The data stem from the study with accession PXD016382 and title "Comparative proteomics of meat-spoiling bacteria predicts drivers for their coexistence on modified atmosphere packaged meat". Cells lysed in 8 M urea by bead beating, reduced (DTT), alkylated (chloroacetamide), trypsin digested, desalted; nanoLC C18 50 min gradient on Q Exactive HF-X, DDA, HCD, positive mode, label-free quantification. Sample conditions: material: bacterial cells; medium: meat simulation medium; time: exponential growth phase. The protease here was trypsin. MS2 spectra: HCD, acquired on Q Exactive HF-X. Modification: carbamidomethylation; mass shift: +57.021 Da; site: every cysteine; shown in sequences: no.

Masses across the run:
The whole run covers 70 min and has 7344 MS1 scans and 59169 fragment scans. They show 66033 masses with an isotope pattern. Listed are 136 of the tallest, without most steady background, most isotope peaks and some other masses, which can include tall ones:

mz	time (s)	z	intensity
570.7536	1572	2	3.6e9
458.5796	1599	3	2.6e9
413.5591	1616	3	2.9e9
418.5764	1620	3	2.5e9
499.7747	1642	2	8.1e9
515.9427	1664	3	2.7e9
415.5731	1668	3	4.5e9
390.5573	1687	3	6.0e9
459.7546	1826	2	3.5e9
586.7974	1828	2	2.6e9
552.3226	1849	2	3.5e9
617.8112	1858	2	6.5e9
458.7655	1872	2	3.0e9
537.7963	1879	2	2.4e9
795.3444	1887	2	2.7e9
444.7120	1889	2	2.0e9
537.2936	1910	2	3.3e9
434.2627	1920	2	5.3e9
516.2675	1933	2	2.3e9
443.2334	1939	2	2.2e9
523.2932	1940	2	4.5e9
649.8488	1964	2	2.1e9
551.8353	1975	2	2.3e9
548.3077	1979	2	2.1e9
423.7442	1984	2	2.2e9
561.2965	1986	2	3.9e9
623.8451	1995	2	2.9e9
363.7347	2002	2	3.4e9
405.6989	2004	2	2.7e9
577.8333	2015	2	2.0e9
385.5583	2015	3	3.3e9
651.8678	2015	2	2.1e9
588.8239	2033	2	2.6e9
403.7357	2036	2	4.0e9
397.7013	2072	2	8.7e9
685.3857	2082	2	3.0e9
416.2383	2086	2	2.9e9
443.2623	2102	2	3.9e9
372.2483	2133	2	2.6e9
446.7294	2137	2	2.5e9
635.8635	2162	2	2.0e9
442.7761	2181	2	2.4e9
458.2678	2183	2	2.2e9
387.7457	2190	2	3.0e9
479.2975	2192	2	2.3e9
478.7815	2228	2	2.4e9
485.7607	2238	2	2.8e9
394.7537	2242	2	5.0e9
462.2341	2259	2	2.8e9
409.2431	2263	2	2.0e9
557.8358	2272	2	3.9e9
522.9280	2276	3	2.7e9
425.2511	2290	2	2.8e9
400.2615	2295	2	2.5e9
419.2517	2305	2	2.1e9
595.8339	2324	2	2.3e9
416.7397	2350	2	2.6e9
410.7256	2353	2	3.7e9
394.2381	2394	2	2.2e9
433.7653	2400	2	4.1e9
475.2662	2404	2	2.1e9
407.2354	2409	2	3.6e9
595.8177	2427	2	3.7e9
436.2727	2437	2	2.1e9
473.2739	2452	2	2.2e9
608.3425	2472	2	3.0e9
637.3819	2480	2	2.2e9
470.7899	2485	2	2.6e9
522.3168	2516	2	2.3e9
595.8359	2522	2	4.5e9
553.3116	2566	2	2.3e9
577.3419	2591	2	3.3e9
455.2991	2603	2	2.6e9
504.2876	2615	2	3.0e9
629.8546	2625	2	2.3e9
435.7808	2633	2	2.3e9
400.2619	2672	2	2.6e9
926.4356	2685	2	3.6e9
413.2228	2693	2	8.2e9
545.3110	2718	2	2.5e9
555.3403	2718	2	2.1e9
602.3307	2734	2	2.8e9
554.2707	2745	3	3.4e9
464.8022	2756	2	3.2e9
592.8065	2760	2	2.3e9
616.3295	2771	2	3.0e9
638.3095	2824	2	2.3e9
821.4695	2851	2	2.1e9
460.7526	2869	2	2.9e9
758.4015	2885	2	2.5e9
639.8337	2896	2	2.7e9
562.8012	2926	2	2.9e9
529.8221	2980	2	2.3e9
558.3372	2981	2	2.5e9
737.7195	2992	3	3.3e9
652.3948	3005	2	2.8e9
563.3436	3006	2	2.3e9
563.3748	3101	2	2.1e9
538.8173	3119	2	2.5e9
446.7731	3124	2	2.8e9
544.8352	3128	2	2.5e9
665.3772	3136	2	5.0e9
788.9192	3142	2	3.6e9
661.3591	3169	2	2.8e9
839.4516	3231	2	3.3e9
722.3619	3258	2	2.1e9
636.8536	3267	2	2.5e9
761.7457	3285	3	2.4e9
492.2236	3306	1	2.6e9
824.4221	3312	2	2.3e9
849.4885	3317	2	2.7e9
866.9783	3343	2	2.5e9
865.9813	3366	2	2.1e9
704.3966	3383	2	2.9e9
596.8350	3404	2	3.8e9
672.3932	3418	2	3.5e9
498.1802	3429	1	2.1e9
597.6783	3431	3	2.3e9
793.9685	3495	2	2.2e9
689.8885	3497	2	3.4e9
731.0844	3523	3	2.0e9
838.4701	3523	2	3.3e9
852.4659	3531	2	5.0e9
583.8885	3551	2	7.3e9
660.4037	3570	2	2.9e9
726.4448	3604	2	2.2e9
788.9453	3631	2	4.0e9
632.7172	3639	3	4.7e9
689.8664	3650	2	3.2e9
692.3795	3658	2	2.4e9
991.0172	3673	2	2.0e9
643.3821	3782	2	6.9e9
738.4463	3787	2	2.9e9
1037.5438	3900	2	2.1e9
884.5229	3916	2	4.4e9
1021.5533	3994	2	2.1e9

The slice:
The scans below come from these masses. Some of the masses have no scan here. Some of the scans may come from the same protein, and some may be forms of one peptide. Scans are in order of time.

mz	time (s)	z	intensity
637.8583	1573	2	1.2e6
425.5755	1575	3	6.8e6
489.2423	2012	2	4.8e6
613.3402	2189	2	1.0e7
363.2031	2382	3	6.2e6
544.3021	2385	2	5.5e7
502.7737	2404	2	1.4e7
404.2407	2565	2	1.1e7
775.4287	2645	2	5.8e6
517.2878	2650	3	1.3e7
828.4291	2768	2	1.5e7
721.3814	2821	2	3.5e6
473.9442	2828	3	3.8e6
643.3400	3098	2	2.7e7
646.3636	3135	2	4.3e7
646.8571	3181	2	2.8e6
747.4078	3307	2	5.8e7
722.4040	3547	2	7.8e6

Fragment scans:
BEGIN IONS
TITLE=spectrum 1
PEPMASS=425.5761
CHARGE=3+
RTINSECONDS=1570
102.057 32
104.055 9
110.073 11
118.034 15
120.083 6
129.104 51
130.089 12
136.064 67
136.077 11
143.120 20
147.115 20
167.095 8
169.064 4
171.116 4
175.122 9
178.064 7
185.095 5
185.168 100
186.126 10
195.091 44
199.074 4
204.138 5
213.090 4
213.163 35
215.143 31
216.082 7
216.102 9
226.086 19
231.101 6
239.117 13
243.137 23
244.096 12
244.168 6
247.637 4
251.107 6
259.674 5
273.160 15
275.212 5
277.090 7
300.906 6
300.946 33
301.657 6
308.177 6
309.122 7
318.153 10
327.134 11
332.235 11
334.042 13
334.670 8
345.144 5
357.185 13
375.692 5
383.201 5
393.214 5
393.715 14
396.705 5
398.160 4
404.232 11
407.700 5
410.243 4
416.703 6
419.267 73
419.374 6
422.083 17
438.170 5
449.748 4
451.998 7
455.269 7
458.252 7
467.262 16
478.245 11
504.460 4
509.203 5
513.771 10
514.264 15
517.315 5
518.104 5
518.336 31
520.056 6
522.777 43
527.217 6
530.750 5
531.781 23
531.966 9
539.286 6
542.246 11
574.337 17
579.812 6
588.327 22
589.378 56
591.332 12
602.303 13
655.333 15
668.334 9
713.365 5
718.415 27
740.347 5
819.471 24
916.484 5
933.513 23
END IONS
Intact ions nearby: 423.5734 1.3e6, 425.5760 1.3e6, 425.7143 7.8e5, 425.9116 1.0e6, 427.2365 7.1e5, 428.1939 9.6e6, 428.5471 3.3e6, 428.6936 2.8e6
Assignment: VLENTEAVSGKK
Probability correct: 0.99
Fragment annotation:
185.17	a2
419.27	y4
589.38	y6
129.10	y1-H2O
522.78	y10-H2O++
213.16	b2
102.06	imm(E)
518.34	y5
718.42	y7
819.47	y8
933.51	y9
531.78	y10++
588.33	y11++
147.12	y1
467.26	y9++
273.16	internal SGK
357.19	internal LEN
130.09	y1-NH3
332.24	y3
327.13	internal ENT-H2O
668.33	b6-H2O
458.25	y9-H2O++
539.29	b5-H2O
579.81	y11-NH3++
275.21	y2
916.48	y9-NH3
345.14	internal ENT
259.67	y5++
410.24	y8++

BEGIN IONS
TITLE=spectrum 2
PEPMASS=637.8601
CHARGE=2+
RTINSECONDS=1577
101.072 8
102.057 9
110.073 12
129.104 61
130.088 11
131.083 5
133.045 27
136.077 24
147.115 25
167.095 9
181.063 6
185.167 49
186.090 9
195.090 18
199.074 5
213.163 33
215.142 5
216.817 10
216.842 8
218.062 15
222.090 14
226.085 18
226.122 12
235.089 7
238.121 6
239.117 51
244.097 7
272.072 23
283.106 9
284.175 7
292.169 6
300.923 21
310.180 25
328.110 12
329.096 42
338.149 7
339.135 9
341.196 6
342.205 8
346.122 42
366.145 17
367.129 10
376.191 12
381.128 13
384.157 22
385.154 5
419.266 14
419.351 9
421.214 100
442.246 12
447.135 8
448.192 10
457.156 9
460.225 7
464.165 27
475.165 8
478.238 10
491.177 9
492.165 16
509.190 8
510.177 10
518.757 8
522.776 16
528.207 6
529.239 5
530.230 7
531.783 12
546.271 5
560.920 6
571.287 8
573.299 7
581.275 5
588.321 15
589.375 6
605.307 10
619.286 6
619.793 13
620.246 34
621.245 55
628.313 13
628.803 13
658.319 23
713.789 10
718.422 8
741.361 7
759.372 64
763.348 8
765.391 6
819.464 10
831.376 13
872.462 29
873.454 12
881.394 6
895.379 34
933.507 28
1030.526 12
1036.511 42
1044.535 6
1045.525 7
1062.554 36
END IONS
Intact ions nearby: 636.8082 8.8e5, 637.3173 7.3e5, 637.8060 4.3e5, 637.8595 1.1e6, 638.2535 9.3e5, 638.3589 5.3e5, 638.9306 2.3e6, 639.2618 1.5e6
The same neutral mass as scan 1, in a different charge state and at about the same time. Recurring here: that scan's y1, y4, y6, y7, y8, y9, y10++ and y11++.
Assignment: VLENTEAVSGKK
Probability correct: 0.99
Fragment annotation:
129.10	y1-H2O
185.17	a2
1062.55	y10
213.16	b2
933.51	y9
147.12	y1
522.78	y10-H2O++
588.32	y11++
419.27	y4
531.78	y10++
130.09	y1-NH3
819.46	y8
102.06	imm(E)
718.42	y7
342.21	b3
1045.53	y10-NH3
1044.54	y10-H2O
589.38	y6

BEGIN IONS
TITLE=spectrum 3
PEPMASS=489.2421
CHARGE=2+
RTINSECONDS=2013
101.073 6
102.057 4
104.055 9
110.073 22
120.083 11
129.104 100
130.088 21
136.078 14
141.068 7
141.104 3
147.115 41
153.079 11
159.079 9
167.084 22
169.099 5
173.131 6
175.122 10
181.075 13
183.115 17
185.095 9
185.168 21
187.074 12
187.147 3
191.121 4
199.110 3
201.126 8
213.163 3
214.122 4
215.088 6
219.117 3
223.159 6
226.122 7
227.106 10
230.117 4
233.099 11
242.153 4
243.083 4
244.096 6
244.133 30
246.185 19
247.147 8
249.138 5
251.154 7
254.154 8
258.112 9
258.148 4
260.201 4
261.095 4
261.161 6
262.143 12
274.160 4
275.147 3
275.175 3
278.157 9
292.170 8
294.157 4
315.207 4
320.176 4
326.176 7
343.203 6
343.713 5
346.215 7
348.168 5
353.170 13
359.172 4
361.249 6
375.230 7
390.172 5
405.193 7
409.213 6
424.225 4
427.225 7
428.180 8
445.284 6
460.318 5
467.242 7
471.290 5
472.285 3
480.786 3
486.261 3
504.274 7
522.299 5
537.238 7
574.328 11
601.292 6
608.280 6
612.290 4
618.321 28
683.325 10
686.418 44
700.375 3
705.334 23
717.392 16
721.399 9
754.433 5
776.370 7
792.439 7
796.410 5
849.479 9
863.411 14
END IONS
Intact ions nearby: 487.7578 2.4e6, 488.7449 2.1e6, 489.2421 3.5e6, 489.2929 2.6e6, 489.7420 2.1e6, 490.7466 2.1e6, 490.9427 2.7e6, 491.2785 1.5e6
Assignment: EMVNELDK
Probability correct: 0.98
Fragment annotation:
129.10	y1-H2O
147.12	y1
244.13	y2-H2O
618.32	y5
130.09	y1-NH3
717.39	y6
262.14	y2
233.10	a2
104.06	imm(M)
504.27	y4
375.23	y3
601.29	y5-NH3
243.08	b2-H2O
102.06	a1
261.10	b2
486.26	y4-H2O
Likely also present: ADAFEVAQK, 2+, precursor 489.76. Ions: b2 187.07, b3 258.11, y2 275.18, y3 346.22, y4 445.28, y5 574.33, y6 721.40, y7 792.44

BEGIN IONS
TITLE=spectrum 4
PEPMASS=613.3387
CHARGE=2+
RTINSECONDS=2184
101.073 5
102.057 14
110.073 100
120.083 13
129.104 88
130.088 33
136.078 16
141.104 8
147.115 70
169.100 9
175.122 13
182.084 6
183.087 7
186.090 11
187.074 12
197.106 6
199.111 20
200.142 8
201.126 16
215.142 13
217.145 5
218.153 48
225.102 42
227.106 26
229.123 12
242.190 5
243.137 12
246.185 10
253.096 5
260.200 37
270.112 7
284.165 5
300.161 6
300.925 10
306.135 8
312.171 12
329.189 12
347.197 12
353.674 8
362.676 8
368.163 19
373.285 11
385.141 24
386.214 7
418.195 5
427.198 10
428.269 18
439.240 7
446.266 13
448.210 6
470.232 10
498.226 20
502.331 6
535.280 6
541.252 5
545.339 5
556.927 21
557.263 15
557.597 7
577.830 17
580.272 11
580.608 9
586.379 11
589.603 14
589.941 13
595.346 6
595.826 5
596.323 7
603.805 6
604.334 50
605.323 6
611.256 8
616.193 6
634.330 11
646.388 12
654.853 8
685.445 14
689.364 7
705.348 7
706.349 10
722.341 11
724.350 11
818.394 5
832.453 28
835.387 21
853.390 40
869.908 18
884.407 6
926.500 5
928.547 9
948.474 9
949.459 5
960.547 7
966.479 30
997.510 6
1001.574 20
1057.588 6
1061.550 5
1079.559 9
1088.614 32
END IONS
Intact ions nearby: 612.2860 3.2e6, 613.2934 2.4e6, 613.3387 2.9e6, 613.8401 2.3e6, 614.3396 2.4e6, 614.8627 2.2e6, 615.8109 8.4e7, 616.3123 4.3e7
Assignment: HSGNNTLEIIK
Probability correct: 0.99
Fragment annotation:
110.07	imm(H)
129.10	y1-H2O
147.12	y1
604.33	precursor-H2O++
225.10	b2
853.39	b8
260.20	y2
130.09	y1-NH3
1088.61	y10
966.48	b9
835.39	b8-H2O
1001.57	y9
102.06	imm(E)
329.19	internal NTL
724.35	b7
373.29	y3
427.20	b8++
948.47	b9-H2O
1079.56	b10
306.14	b6++
611.26	b6
362.68	b7++
353.67	b7-H2O++
197.11	a2
502.33	y4
1061.55	b10-H2O
242.19	y2-H2O
949.46	b9-NH3
418.20	b8-H2O++

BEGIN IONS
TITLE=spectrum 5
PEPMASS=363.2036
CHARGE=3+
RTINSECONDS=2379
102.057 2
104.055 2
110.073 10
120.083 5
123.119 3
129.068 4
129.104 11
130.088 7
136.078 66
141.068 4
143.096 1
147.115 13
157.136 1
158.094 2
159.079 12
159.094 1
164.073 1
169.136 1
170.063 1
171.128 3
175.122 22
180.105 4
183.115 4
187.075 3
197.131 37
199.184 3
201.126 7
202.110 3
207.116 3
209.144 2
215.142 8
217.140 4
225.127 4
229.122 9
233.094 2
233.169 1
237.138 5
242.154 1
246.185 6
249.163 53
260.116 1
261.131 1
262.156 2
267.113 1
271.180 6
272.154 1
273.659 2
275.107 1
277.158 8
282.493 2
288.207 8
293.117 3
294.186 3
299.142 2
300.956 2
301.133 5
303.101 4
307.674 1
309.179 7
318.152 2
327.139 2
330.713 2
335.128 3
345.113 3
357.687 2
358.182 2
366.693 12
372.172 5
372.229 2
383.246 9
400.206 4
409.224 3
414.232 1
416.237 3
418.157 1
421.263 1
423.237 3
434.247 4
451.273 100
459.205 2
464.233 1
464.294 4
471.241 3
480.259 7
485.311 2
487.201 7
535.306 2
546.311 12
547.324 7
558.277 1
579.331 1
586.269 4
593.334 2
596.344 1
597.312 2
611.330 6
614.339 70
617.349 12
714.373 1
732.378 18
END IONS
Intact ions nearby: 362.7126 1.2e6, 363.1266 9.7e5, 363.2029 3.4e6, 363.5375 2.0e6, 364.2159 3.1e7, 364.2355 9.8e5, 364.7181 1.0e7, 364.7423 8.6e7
Assignment: ELLDAYHVK
Probability correct: 0.99
Fragment annotation:
136.08	imm(Y)
732.38	y6
147.12	y1
617.35	y5
546.31	y4
366.69	y6++
129.10	y1-H2O
110.07	imm(H)
383.25	y3
215.14	a2
309.18	y5++
130.09	y1-NH3
487.20	internal DAYH
246.19	y2
372.17	internal AYH
225.13	b2-H2O
400.21	internal YHV
423.24	y7++
471.24	internal AYHV
273.66	y4++
102.06	a1
357.69	y6-H2O++
358.18	y6-NH3++
282.49	y7+++
414.23	y7-H2O++
714.37	y6-H2O

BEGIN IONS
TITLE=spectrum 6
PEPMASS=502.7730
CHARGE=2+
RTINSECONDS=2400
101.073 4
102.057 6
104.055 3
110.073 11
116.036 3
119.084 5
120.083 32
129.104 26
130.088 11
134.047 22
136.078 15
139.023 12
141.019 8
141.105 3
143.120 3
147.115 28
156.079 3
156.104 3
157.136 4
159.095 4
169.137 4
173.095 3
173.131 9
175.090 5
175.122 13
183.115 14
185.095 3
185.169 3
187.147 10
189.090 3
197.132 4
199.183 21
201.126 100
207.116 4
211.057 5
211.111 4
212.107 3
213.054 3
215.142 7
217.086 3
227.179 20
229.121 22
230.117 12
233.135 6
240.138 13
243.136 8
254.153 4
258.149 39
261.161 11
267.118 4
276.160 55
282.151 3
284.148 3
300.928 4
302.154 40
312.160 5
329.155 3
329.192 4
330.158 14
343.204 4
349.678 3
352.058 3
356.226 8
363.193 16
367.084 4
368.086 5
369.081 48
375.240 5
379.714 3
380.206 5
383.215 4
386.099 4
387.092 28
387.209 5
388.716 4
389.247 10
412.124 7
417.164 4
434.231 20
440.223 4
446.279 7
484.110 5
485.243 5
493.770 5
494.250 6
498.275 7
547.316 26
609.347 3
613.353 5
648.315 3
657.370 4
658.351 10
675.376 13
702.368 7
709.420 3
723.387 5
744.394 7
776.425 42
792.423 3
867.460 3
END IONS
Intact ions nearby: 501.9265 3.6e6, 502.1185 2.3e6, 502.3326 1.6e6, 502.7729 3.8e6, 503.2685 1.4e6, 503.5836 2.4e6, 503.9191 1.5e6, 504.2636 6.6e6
Assignment: DLTQLASEK
Probability correct: 0.99
Fragment annotation:
201.13	a2
276.16	y2
776.43	y7
258.15	y2-H2O
147.12	y1
129.10	y1-H2O
547.32	y5
229.12	b2
434.23	y4
363.19	y3
675.38	y6
130.09	y1-NH3
658.35	y6-NH3
102.06	imm(E)
312.16	b3-H2O
493.77	precursor-H2O++
380.21	y7-NH3++
101.07	imm(Q)
343.20	internal LTQ
657.37	y6-H2O
388.72	y7++
211.11	b2-H2O
440.22	b4-H2O
379.71	y7-H2O++

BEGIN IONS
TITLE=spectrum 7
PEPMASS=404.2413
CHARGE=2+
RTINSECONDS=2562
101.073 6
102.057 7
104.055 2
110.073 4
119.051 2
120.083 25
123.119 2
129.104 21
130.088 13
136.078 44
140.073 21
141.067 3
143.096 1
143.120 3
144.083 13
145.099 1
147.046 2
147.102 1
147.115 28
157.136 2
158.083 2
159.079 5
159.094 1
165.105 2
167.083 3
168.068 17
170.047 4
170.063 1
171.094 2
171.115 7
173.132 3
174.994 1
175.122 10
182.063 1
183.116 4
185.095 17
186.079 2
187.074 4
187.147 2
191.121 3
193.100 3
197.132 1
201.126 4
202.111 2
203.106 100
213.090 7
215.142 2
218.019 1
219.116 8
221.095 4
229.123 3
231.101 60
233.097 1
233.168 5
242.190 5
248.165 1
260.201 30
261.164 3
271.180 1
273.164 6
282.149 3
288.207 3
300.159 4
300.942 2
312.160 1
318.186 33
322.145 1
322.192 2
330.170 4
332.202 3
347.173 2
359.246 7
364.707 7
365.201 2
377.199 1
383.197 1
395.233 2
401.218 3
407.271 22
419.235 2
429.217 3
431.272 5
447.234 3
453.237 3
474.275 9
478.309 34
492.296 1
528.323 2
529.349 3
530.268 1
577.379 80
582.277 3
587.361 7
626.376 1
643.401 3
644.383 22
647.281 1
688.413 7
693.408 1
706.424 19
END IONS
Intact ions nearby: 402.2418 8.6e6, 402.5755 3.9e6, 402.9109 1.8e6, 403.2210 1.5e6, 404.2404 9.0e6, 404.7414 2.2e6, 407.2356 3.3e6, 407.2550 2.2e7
Assignment: TEVAFLK
Probability correct: 0.99
Fragment annotation:
203.11	a2
577.38	y5
231.10	b2
478.31	y4
318.19	internal VAF
260.20	y2
147.12	y1
120.08	imm(F)
407.27	y3
129.10	y1-H2O
706.42	y6
130.09	y1-NH3
219.12	internal AF
213.09	b2-H2O
688.41	y6-H2O
171.12	internal VA
102.06	imm(E)
431.27	internal VAFL
233.17	internal FL-CO
242.19	y2-H2O
201.13	internal EV-CO
330.17	b3
300.16	internal EVA
332.20	internal AFL
143.12	internal VA-CO
447.23	internal EVAF
191.12	internal AF-CO
261.16	internal FL
282.15	internal EVA-H2O
229.12	internal EV
395.23	precursor-H2O++
312.16	b3-H2O
383.20	b4-H2O
530.27	b5-H2O

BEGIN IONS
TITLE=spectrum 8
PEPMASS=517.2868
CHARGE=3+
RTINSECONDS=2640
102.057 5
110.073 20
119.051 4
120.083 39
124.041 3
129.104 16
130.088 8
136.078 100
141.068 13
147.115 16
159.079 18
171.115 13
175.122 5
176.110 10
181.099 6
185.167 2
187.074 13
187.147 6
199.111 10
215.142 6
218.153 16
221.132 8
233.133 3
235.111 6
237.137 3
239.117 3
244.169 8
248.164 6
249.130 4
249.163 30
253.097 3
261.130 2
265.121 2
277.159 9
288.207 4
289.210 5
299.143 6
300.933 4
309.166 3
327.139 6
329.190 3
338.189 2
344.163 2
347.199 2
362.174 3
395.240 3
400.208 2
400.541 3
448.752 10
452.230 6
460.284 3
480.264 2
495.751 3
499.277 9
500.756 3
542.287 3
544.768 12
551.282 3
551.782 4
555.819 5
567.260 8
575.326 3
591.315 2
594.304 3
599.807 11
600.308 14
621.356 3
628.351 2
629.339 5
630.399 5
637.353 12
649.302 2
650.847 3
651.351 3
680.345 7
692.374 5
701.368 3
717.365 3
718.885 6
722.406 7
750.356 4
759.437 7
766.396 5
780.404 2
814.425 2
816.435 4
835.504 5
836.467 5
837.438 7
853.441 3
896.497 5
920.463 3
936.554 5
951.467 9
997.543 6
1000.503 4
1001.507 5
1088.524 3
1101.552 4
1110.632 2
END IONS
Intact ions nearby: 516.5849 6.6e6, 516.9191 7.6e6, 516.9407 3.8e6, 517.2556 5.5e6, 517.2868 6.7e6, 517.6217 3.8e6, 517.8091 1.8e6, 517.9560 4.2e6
Assignment: IYYLTHEAVLEAK
Probability correct: 0.99
Fragment annotation:
136.08	imm(Y)
249.16	a2
110.07	imm(H)
129.10	y1-H2O
218.15	y2
147.12	y1
637.35	y11++
448.75	y8++
499.28	y9++
277.16	b2
130.09	y1-NH3
759.44	y7
718.89	y12++
997.54	y9
896.50	y8
102.06	imm(E)
555.82	y10++
329.19	y3-H2O
460.28	y4
920.46	b7
347.20	y3
628.35	y11-H2O++
1110.63	y10

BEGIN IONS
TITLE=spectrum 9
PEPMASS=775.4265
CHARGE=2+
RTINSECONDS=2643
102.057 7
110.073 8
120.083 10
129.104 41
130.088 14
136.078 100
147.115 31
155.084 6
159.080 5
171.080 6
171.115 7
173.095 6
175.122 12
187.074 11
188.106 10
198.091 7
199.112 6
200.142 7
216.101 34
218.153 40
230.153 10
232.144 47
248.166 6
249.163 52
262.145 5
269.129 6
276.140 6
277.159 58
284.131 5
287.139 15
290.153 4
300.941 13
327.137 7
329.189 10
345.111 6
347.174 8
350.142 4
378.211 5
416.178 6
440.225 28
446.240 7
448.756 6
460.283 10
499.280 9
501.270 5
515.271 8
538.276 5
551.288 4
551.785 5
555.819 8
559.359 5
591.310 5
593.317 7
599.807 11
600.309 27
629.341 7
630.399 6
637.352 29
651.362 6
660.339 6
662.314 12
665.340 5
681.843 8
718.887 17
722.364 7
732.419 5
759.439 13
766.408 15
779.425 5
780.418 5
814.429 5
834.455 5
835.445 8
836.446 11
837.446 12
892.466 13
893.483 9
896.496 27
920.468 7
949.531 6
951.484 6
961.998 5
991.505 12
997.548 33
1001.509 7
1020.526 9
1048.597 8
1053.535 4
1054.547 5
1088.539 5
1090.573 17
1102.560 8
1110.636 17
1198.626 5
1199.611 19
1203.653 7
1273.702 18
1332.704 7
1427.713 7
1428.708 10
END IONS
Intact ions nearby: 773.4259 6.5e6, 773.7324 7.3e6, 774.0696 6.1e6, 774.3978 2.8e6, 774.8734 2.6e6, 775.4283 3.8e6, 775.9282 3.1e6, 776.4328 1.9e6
The same neutral mass as scan 8, at another charge and at about the same time. Recurring here: scan 8's y8, y8++, y9, y9++, y10, y10++, y11++ and y12++.
Assignment: IYYLTHEAVLEAK
Probability correct: 0.99
Fragment annotation:
136.08	imm(Y)
277.16	b2
249.16	a2
129.10	y1-H2O
218.15	y2
997.55	y9
147.12	y1
637.35	y11++
440.23	b3
896.50	y8
1273.70	y11
1090.57	b9
718.89	y12++
1110.64	y10
130.09	y1-NH3
759.44	y7
892.47	a7
991.51	b8
329.19	y3-H2O
460.28	y4
499.28	y9++
555.82	y10++
110.07	imm(H)
515.27	internal YLTH
1332.70	b11
171.12	internal AV
1203.65	b10
327.14	internal YY
102.06	imm(E)
200.14	y2-H2O
920.47	b7
448.76	y8++
378.21	internal YLT
559.36	y5

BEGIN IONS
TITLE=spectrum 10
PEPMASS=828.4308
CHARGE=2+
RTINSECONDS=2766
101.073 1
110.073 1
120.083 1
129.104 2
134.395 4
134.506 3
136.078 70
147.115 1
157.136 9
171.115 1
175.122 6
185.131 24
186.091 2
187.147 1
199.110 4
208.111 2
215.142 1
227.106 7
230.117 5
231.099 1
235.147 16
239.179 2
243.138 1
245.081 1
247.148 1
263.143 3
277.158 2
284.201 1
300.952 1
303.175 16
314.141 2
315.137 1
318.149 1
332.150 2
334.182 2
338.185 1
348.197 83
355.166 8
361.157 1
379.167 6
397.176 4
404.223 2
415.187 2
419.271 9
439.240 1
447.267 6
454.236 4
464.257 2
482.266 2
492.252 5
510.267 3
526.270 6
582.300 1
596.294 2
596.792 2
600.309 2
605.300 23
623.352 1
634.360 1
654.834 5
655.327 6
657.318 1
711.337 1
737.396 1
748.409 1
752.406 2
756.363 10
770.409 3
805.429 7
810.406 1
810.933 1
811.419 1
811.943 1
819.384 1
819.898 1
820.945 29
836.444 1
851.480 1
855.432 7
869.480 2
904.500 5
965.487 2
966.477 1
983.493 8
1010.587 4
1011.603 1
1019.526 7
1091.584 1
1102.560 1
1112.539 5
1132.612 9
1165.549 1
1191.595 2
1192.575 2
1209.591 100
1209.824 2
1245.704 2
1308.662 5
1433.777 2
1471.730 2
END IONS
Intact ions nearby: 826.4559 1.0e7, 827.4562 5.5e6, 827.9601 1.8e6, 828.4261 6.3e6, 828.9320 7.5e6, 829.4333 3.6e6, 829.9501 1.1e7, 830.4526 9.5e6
Assignment: ALYVPEQVTESTYR
Probability correct: 0.99
Fragment annotation:
1209.59	y10
348.20	b3
136.08	imm(Y)
185.13	b2
605.30	y10++
235.15	internal YV-CO
756.36	y6
157.14	a2
419.27	a4
983.49	y8
355.17	internal PEQ
227.11	internal PE
855.43	y7
447.27	b4
175.12	y1
526.27	y4
492.25	y8++
1308.66	y11
654.83	y11++
1112.54	y9
454.24	internal VPEQ
199.11	internal PE-CO
263.14	internal YV
1192.58	y10-NH3
596.79	y10-NH3++
1471.73	y12
277.16	internal LY
596.29	y10-H2O++
965.49	y8-H2O
439.24	y3
231.10	internal TE
338.19	y2
101.07	imm(Q)

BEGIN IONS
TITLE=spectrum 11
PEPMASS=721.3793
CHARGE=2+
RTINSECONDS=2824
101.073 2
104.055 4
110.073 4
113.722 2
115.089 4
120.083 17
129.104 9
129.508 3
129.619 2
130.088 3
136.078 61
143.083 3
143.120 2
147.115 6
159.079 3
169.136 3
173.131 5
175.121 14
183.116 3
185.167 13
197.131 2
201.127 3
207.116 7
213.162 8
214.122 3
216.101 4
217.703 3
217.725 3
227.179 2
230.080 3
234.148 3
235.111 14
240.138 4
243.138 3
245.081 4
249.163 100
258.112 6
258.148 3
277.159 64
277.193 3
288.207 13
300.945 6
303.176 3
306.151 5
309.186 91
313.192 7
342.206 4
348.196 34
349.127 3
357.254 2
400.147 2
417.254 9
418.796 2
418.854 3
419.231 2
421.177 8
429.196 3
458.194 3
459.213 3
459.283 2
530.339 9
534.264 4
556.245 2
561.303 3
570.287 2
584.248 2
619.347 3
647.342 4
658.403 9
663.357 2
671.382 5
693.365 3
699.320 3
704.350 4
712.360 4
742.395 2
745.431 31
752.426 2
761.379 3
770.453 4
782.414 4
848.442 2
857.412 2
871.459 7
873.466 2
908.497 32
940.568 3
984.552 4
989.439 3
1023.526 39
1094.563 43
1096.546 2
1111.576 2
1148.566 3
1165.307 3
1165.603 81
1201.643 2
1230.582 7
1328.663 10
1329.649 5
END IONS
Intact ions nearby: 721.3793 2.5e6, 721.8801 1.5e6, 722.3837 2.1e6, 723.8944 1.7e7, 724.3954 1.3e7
Assignment: IYAADYSQIELR
Probability correct: 0.99
Fragment annotation:
249.16	a2
1165.60	y10
277.16	b2
136.08	imm(Y)
1094.56	y9
1023.53	y8
348.20	b3
908.50	y7
745.43	y6
235.11	internal YA
175.12	y1
288.21	y2
1328.66	y11
658.40	y5
417.25	y3
530.34	y4
421.18	internal YAAD
207.12	internal YA-CO
258.11	internal AAD
306.15	internal YAA
216.10	internal SQ
534.26	b5
115.09	internal AA-CO
243.14	internal IE
1148.57	y10-NH3
143.08	internal AA
101.07	imm(Q)
419.23	b4

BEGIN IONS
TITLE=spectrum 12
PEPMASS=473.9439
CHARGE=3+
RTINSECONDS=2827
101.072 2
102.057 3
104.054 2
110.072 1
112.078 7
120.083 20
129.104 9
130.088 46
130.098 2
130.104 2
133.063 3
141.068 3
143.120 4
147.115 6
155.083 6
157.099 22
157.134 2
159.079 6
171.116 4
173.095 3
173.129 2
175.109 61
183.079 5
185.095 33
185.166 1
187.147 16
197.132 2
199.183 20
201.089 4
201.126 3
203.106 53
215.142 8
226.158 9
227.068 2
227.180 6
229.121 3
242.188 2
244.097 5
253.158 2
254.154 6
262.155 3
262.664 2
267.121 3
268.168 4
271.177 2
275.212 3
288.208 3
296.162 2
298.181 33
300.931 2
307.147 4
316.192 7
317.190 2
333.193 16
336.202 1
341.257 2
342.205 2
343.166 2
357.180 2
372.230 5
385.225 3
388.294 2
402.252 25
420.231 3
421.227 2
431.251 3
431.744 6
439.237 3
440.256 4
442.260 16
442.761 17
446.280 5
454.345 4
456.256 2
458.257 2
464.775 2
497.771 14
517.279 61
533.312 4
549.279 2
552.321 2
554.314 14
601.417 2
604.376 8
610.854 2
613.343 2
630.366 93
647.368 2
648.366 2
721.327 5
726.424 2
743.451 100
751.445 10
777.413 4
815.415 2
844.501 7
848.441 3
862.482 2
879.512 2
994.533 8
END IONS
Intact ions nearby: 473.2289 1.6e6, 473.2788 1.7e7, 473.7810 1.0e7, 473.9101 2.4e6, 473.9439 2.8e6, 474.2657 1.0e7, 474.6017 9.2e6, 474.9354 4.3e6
Assignment: KLVLFDGNSLASR
Probability correct: 0.90
Fragment annotation:
120.08	imm(F)
333.19	y3
446.28	y4
533.31	y5
454.35	b4
262.16	y2
242.19	b2
341.26	b3
601.42	b5
Likely also present: TTLLDNLR, 2+, precursor 473.28. Ions: b2 203.11, y2 288.21, b3 316.19, y3 402.25, y4 517.28, y5 630.37, y6 743.45, y7 844.50

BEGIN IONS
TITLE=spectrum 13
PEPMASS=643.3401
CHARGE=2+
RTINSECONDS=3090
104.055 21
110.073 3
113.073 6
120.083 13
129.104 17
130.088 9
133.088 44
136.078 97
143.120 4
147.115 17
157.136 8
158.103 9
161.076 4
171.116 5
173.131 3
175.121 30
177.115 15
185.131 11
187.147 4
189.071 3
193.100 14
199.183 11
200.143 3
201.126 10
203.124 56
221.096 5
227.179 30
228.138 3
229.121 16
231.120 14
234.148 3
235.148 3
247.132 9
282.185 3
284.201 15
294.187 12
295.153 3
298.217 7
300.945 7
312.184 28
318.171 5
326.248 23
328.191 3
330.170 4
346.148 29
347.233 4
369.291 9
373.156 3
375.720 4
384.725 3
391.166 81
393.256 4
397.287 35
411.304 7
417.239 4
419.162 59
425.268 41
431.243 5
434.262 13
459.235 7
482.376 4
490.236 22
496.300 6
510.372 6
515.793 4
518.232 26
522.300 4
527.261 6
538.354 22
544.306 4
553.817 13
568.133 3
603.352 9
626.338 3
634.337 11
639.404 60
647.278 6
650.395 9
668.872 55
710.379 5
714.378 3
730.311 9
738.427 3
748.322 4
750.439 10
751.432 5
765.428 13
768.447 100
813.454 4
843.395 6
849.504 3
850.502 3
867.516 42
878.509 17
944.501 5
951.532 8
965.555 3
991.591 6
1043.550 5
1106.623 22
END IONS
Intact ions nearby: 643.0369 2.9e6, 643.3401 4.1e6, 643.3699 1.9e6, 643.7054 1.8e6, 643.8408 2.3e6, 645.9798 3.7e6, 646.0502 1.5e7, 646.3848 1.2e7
Assignment: [Gln->pyro-Glu]-QSGYVETILHR
Probability correct: 0.99
Fragment annotation:
768.45	y6
136.08	imm(Y)
391.17	a4
639.40	y5
419.16	b4
867.52	y7
425.27	y3
175.12	y1
227.18	internal IL
312.18	y2
518.23	b5
538.35	y4
490.24	a5
229.12	internal VE
193.10	internal GY-CO
434.26	y7++
199.18	internal IL-CO
634.34	precursor-H2O++
201.13	internal VE-CO
750.44	y6-H2O
730.31	b7-H2O
647.28	b6
843.40	b8-H2O
221.10	internal GY
515.79	y8++
544.31	y9++
330.17	internal VET
748.32	b7
375.72	y6-H2O++
384.73	y6++
849.50	y7-H2O
110.07	imm(H)
295.15	y2-NH3

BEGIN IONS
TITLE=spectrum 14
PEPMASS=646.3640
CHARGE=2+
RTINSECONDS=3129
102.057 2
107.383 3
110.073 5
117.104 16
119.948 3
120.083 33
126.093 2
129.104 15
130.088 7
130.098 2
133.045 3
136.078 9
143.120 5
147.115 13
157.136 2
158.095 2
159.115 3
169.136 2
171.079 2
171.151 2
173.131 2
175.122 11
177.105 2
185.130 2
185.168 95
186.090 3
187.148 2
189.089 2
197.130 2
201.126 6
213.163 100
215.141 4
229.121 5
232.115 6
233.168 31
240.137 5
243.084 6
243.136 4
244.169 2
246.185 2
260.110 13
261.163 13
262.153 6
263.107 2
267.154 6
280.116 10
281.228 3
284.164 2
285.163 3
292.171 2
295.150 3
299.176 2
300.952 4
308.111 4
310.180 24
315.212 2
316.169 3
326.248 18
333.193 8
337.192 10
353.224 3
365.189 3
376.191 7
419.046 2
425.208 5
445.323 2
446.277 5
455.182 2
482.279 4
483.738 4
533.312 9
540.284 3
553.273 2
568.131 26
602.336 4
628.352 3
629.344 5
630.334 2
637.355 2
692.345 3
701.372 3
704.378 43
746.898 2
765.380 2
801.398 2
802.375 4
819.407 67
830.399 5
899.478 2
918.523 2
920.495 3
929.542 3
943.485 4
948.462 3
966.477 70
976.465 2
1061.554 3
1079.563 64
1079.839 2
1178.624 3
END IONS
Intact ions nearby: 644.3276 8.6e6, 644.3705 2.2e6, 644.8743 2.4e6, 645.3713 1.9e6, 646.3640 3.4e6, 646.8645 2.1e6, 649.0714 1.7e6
Relative to scan 12, this peptide measures about 128.10 Da lighter. Shared peaks include scan 12's y2, y3, y4 and y5. Moved by the same mass: that scan's b3 to 213.16 (b2 here), b4 to 326.25 (b3 here).
Assignment: LVLFDGNSLASR
Probability correct: 0.99
Fragment annotation:
213.16	b2
185.17	a2
966.48	y9
819.41	y8
1079.56	y10
704.38	y7
120.08	imm(F)
233.17	internal LF-CO
326.25	b3
261.16	internal LF
175.12	y1
533.31	y5
333.19	y3
376.19	internal LFD
262.15	y2
201.13	internal SL
446.28	y4
629.34	y6-H2O
483.74	y9++
802.38	y8-NH3
316.17	y3-NH3
948.46	y9-H2O
1178.62	y11
1061.55	y10-H2O
540.28	y10++
801.40	y8-H2O
263.11	internal FD
185.13	internal LA
637.36	precursor-H2O++
157.14	internal LA-CO
158.10	y1-NH3
630.33	y6-NH3
173.13	internal SL-CO

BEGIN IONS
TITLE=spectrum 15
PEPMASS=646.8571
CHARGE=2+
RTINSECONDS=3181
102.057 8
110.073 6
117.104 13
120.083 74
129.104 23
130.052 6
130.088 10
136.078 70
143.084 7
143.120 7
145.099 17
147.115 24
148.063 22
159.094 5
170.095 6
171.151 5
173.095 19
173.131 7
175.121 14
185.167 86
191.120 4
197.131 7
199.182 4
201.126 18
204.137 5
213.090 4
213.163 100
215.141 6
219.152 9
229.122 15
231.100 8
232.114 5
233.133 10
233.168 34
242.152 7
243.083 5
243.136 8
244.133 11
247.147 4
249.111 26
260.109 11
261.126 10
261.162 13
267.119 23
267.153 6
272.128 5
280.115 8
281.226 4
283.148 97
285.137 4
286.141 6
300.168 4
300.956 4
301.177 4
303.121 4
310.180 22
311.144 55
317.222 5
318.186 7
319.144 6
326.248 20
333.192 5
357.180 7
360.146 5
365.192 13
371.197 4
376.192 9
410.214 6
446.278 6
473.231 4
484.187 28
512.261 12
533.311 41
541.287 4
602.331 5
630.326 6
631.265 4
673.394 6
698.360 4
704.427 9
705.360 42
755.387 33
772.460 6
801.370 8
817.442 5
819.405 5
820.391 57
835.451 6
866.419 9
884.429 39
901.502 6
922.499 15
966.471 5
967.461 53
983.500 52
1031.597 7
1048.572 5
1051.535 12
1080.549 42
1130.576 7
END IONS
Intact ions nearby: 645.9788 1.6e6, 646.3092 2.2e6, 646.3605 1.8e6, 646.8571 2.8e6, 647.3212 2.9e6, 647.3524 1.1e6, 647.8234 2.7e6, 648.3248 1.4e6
Compared with scan 14, this peptide measures about 0.99 Da heavier. Shared peaks include that scan's b2, b3, y1, y3, y4 and y5. Shifted by that mass: that scan's y7 to 705.36, y8 to 820.39, y9 to 967.46, y10 to 1080.55.
Assignment: LVLFDGN[Deamidated]SLASR
Probability correct: 0.98
Fragment annotation:
213.16	b2
185.17	a2
120.08	imm(F)
820.39	y8
967.46	y9
1080.55	y10
705.36	y7
533.31	y5
326.25	b3
175.12	y1
376.19	internal LFD
446.28	y4
630.33	y6-H2O
333.19	y3

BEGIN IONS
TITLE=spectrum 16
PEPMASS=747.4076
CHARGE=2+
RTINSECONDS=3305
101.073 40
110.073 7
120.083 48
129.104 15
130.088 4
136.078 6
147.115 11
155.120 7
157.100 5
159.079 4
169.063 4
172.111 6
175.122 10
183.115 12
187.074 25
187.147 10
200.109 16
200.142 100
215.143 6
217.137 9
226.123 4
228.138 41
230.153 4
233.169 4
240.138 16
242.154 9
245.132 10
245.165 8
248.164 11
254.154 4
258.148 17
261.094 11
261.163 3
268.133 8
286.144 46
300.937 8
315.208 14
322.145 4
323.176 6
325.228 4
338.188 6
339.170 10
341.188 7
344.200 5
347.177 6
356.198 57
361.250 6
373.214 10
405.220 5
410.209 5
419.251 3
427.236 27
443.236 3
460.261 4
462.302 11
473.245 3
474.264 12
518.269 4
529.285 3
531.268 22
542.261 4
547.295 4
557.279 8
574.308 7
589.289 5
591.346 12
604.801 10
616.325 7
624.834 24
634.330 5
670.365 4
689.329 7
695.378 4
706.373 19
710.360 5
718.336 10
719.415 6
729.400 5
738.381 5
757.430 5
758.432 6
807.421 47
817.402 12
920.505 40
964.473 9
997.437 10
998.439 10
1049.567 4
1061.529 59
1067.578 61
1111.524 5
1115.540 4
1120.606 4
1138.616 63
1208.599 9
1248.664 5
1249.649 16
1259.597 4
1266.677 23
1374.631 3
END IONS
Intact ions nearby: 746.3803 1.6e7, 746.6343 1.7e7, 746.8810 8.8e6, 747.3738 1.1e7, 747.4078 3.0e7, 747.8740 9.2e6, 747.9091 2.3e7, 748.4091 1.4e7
Assignment: NLQAFLTDETLTK
Probability correct: 0.99
Fragment annotation:
200.14	a2
1138.62	y10
1067.58	y9
356.20	b3
120.08	imm(F)
807.42	y7
228.14	b2
920.51	y8
101.07	imm(Q)
427.24	b4
624.83	y11-H2O++
1266.68	y11
706.37	y6
1249.65	y11-NH3
129.10	y1-H2O
591.35	y5
248.16	y2
147.12	y1
462.30	y4
187.15	internal LT-CO
339.17	b3-NH3
242.15	internal LQ
557.28	b5-NH3
574.31	b5
347.18	internal QAF
361.25	y3
338.19	b3-H2O
215.14	internal LT
410.21	b4-NH3
1248.66	y11-H2O
460.26	internal LQAF
1049.57	y9-H2O
230.15	y2-H2O
1120.61	y10-H2O
670.37	b6-NH3
130.09	y1-NH3
233.17	internal FL-CO
261.16	internal FL
Likely also present: EGVFPFVEDTPEK, 2+, precursor 747.37. Ions: b2 187.07, b3 286.14, y3 373.21, y4 474.26, y5 589.29, y6 718.34, y7 817.40, y8 964.47, y9 1061.53, y10 1208.60

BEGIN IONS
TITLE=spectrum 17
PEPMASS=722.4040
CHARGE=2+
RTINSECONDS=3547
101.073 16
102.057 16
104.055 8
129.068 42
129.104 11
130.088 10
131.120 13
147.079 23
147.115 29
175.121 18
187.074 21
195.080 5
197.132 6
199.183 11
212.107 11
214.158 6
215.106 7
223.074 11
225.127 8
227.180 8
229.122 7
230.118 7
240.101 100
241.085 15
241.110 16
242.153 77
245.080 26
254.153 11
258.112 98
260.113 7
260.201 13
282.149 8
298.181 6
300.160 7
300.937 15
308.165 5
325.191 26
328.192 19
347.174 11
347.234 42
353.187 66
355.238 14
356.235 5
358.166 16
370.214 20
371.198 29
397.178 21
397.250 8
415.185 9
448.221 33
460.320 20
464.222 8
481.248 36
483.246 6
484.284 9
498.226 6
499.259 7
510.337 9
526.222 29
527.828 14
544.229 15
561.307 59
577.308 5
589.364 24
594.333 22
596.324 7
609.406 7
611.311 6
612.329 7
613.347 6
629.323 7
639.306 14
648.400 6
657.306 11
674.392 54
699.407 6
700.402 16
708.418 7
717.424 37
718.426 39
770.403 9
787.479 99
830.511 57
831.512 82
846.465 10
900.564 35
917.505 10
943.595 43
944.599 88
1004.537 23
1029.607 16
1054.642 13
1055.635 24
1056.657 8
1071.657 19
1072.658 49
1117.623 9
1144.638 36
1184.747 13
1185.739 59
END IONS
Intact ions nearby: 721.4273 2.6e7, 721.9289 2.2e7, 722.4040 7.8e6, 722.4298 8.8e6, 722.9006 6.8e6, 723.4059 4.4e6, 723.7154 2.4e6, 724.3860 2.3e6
Assignment: EGIDEILIITGDR
Probability correct: 0.90
Fragment annotation:
787.48	y7
561.31	y5
674.39	y6
1144.64	y10
900.56	y8
448.22	y4
526.22	b5-H2O
187.07	b2
397.18	b4-H2O
175.12	y1
1029.61	y9
102.06	a1
358.17	internal IDE
544.23	b5
639.31	b6-H2O
347.17	y3
770.40	b7
415.19	b4
282.15	b3-H2O
300.16	b3
Likely also present: EQLQLLQELSLK, 2+, precursor 721.42. Ions: y1 147.12, b2 258.11, y2 260.20, y3 347.23, b3 371.20, y4 460.32, b4 499.26, y5 589.36, y6 717.42, y7 830.51, y8 943.60, y9 1071.66, y10 1184.75

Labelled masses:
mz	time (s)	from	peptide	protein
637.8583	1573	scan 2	VLENTEAVSGKK	polA
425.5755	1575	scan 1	VLENTEAVSGKK	polA
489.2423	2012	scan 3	EMVNELDK	Uncharacterized protein (A0A1D2LG39)
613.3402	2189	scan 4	HSGNNTLEIIK	Uncharacterized protein (A0A1D2LG39)
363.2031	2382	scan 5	ELLDAYHVK	polA
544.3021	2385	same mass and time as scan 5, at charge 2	ELLDAYHVK	polA
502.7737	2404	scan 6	DLTQLASEK	polA
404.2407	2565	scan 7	TEVAFLK	Uncharacterized protein (A0A1D2LG39)
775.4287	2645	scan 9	IYYLTHEAVLEAK	polA
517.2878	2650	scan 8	IYYLTHEAVLEAK	polA
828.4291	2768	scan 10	ALYVPEQVTESTYR	Uncharacterized protein (A0A1D2LG39)
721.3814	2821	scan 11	IYAADYSQIELR	polA
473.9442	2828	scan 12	KLVLFDGNSLASR	polA
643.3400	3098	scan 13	[Gln->pyro-Glu]-QSGYVETILHR	polA
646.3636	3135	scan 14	LVLFDGNSLASR	polA
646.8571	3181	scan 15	LVLFDGN[Deamidated]SLASR	polA
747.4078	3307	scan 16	NLQAFLTDETLTK	polA
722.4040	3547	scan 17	EGIDEILIITGDR	polA

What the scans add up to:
- Scans 1, 2, 5, 6, 8, 9, 11, 12, 13, 14, 15, 16 and 17: 10 peptides of DNA polymerase I (polA, A0A1D2LXK9). These scans cover residues 5-17, 94-102, 125-146, 216-227, 346-371, 652-663 and 762-772 of its 879 residues.
- Scans 3, 4, 7 and 10: 4 peptides of Uncharacterized protein (CNY62_07310, A0A1D2LG39). These scans cover residues 53-59, 130-137, 204-217 and 253-263 of its 341 residues.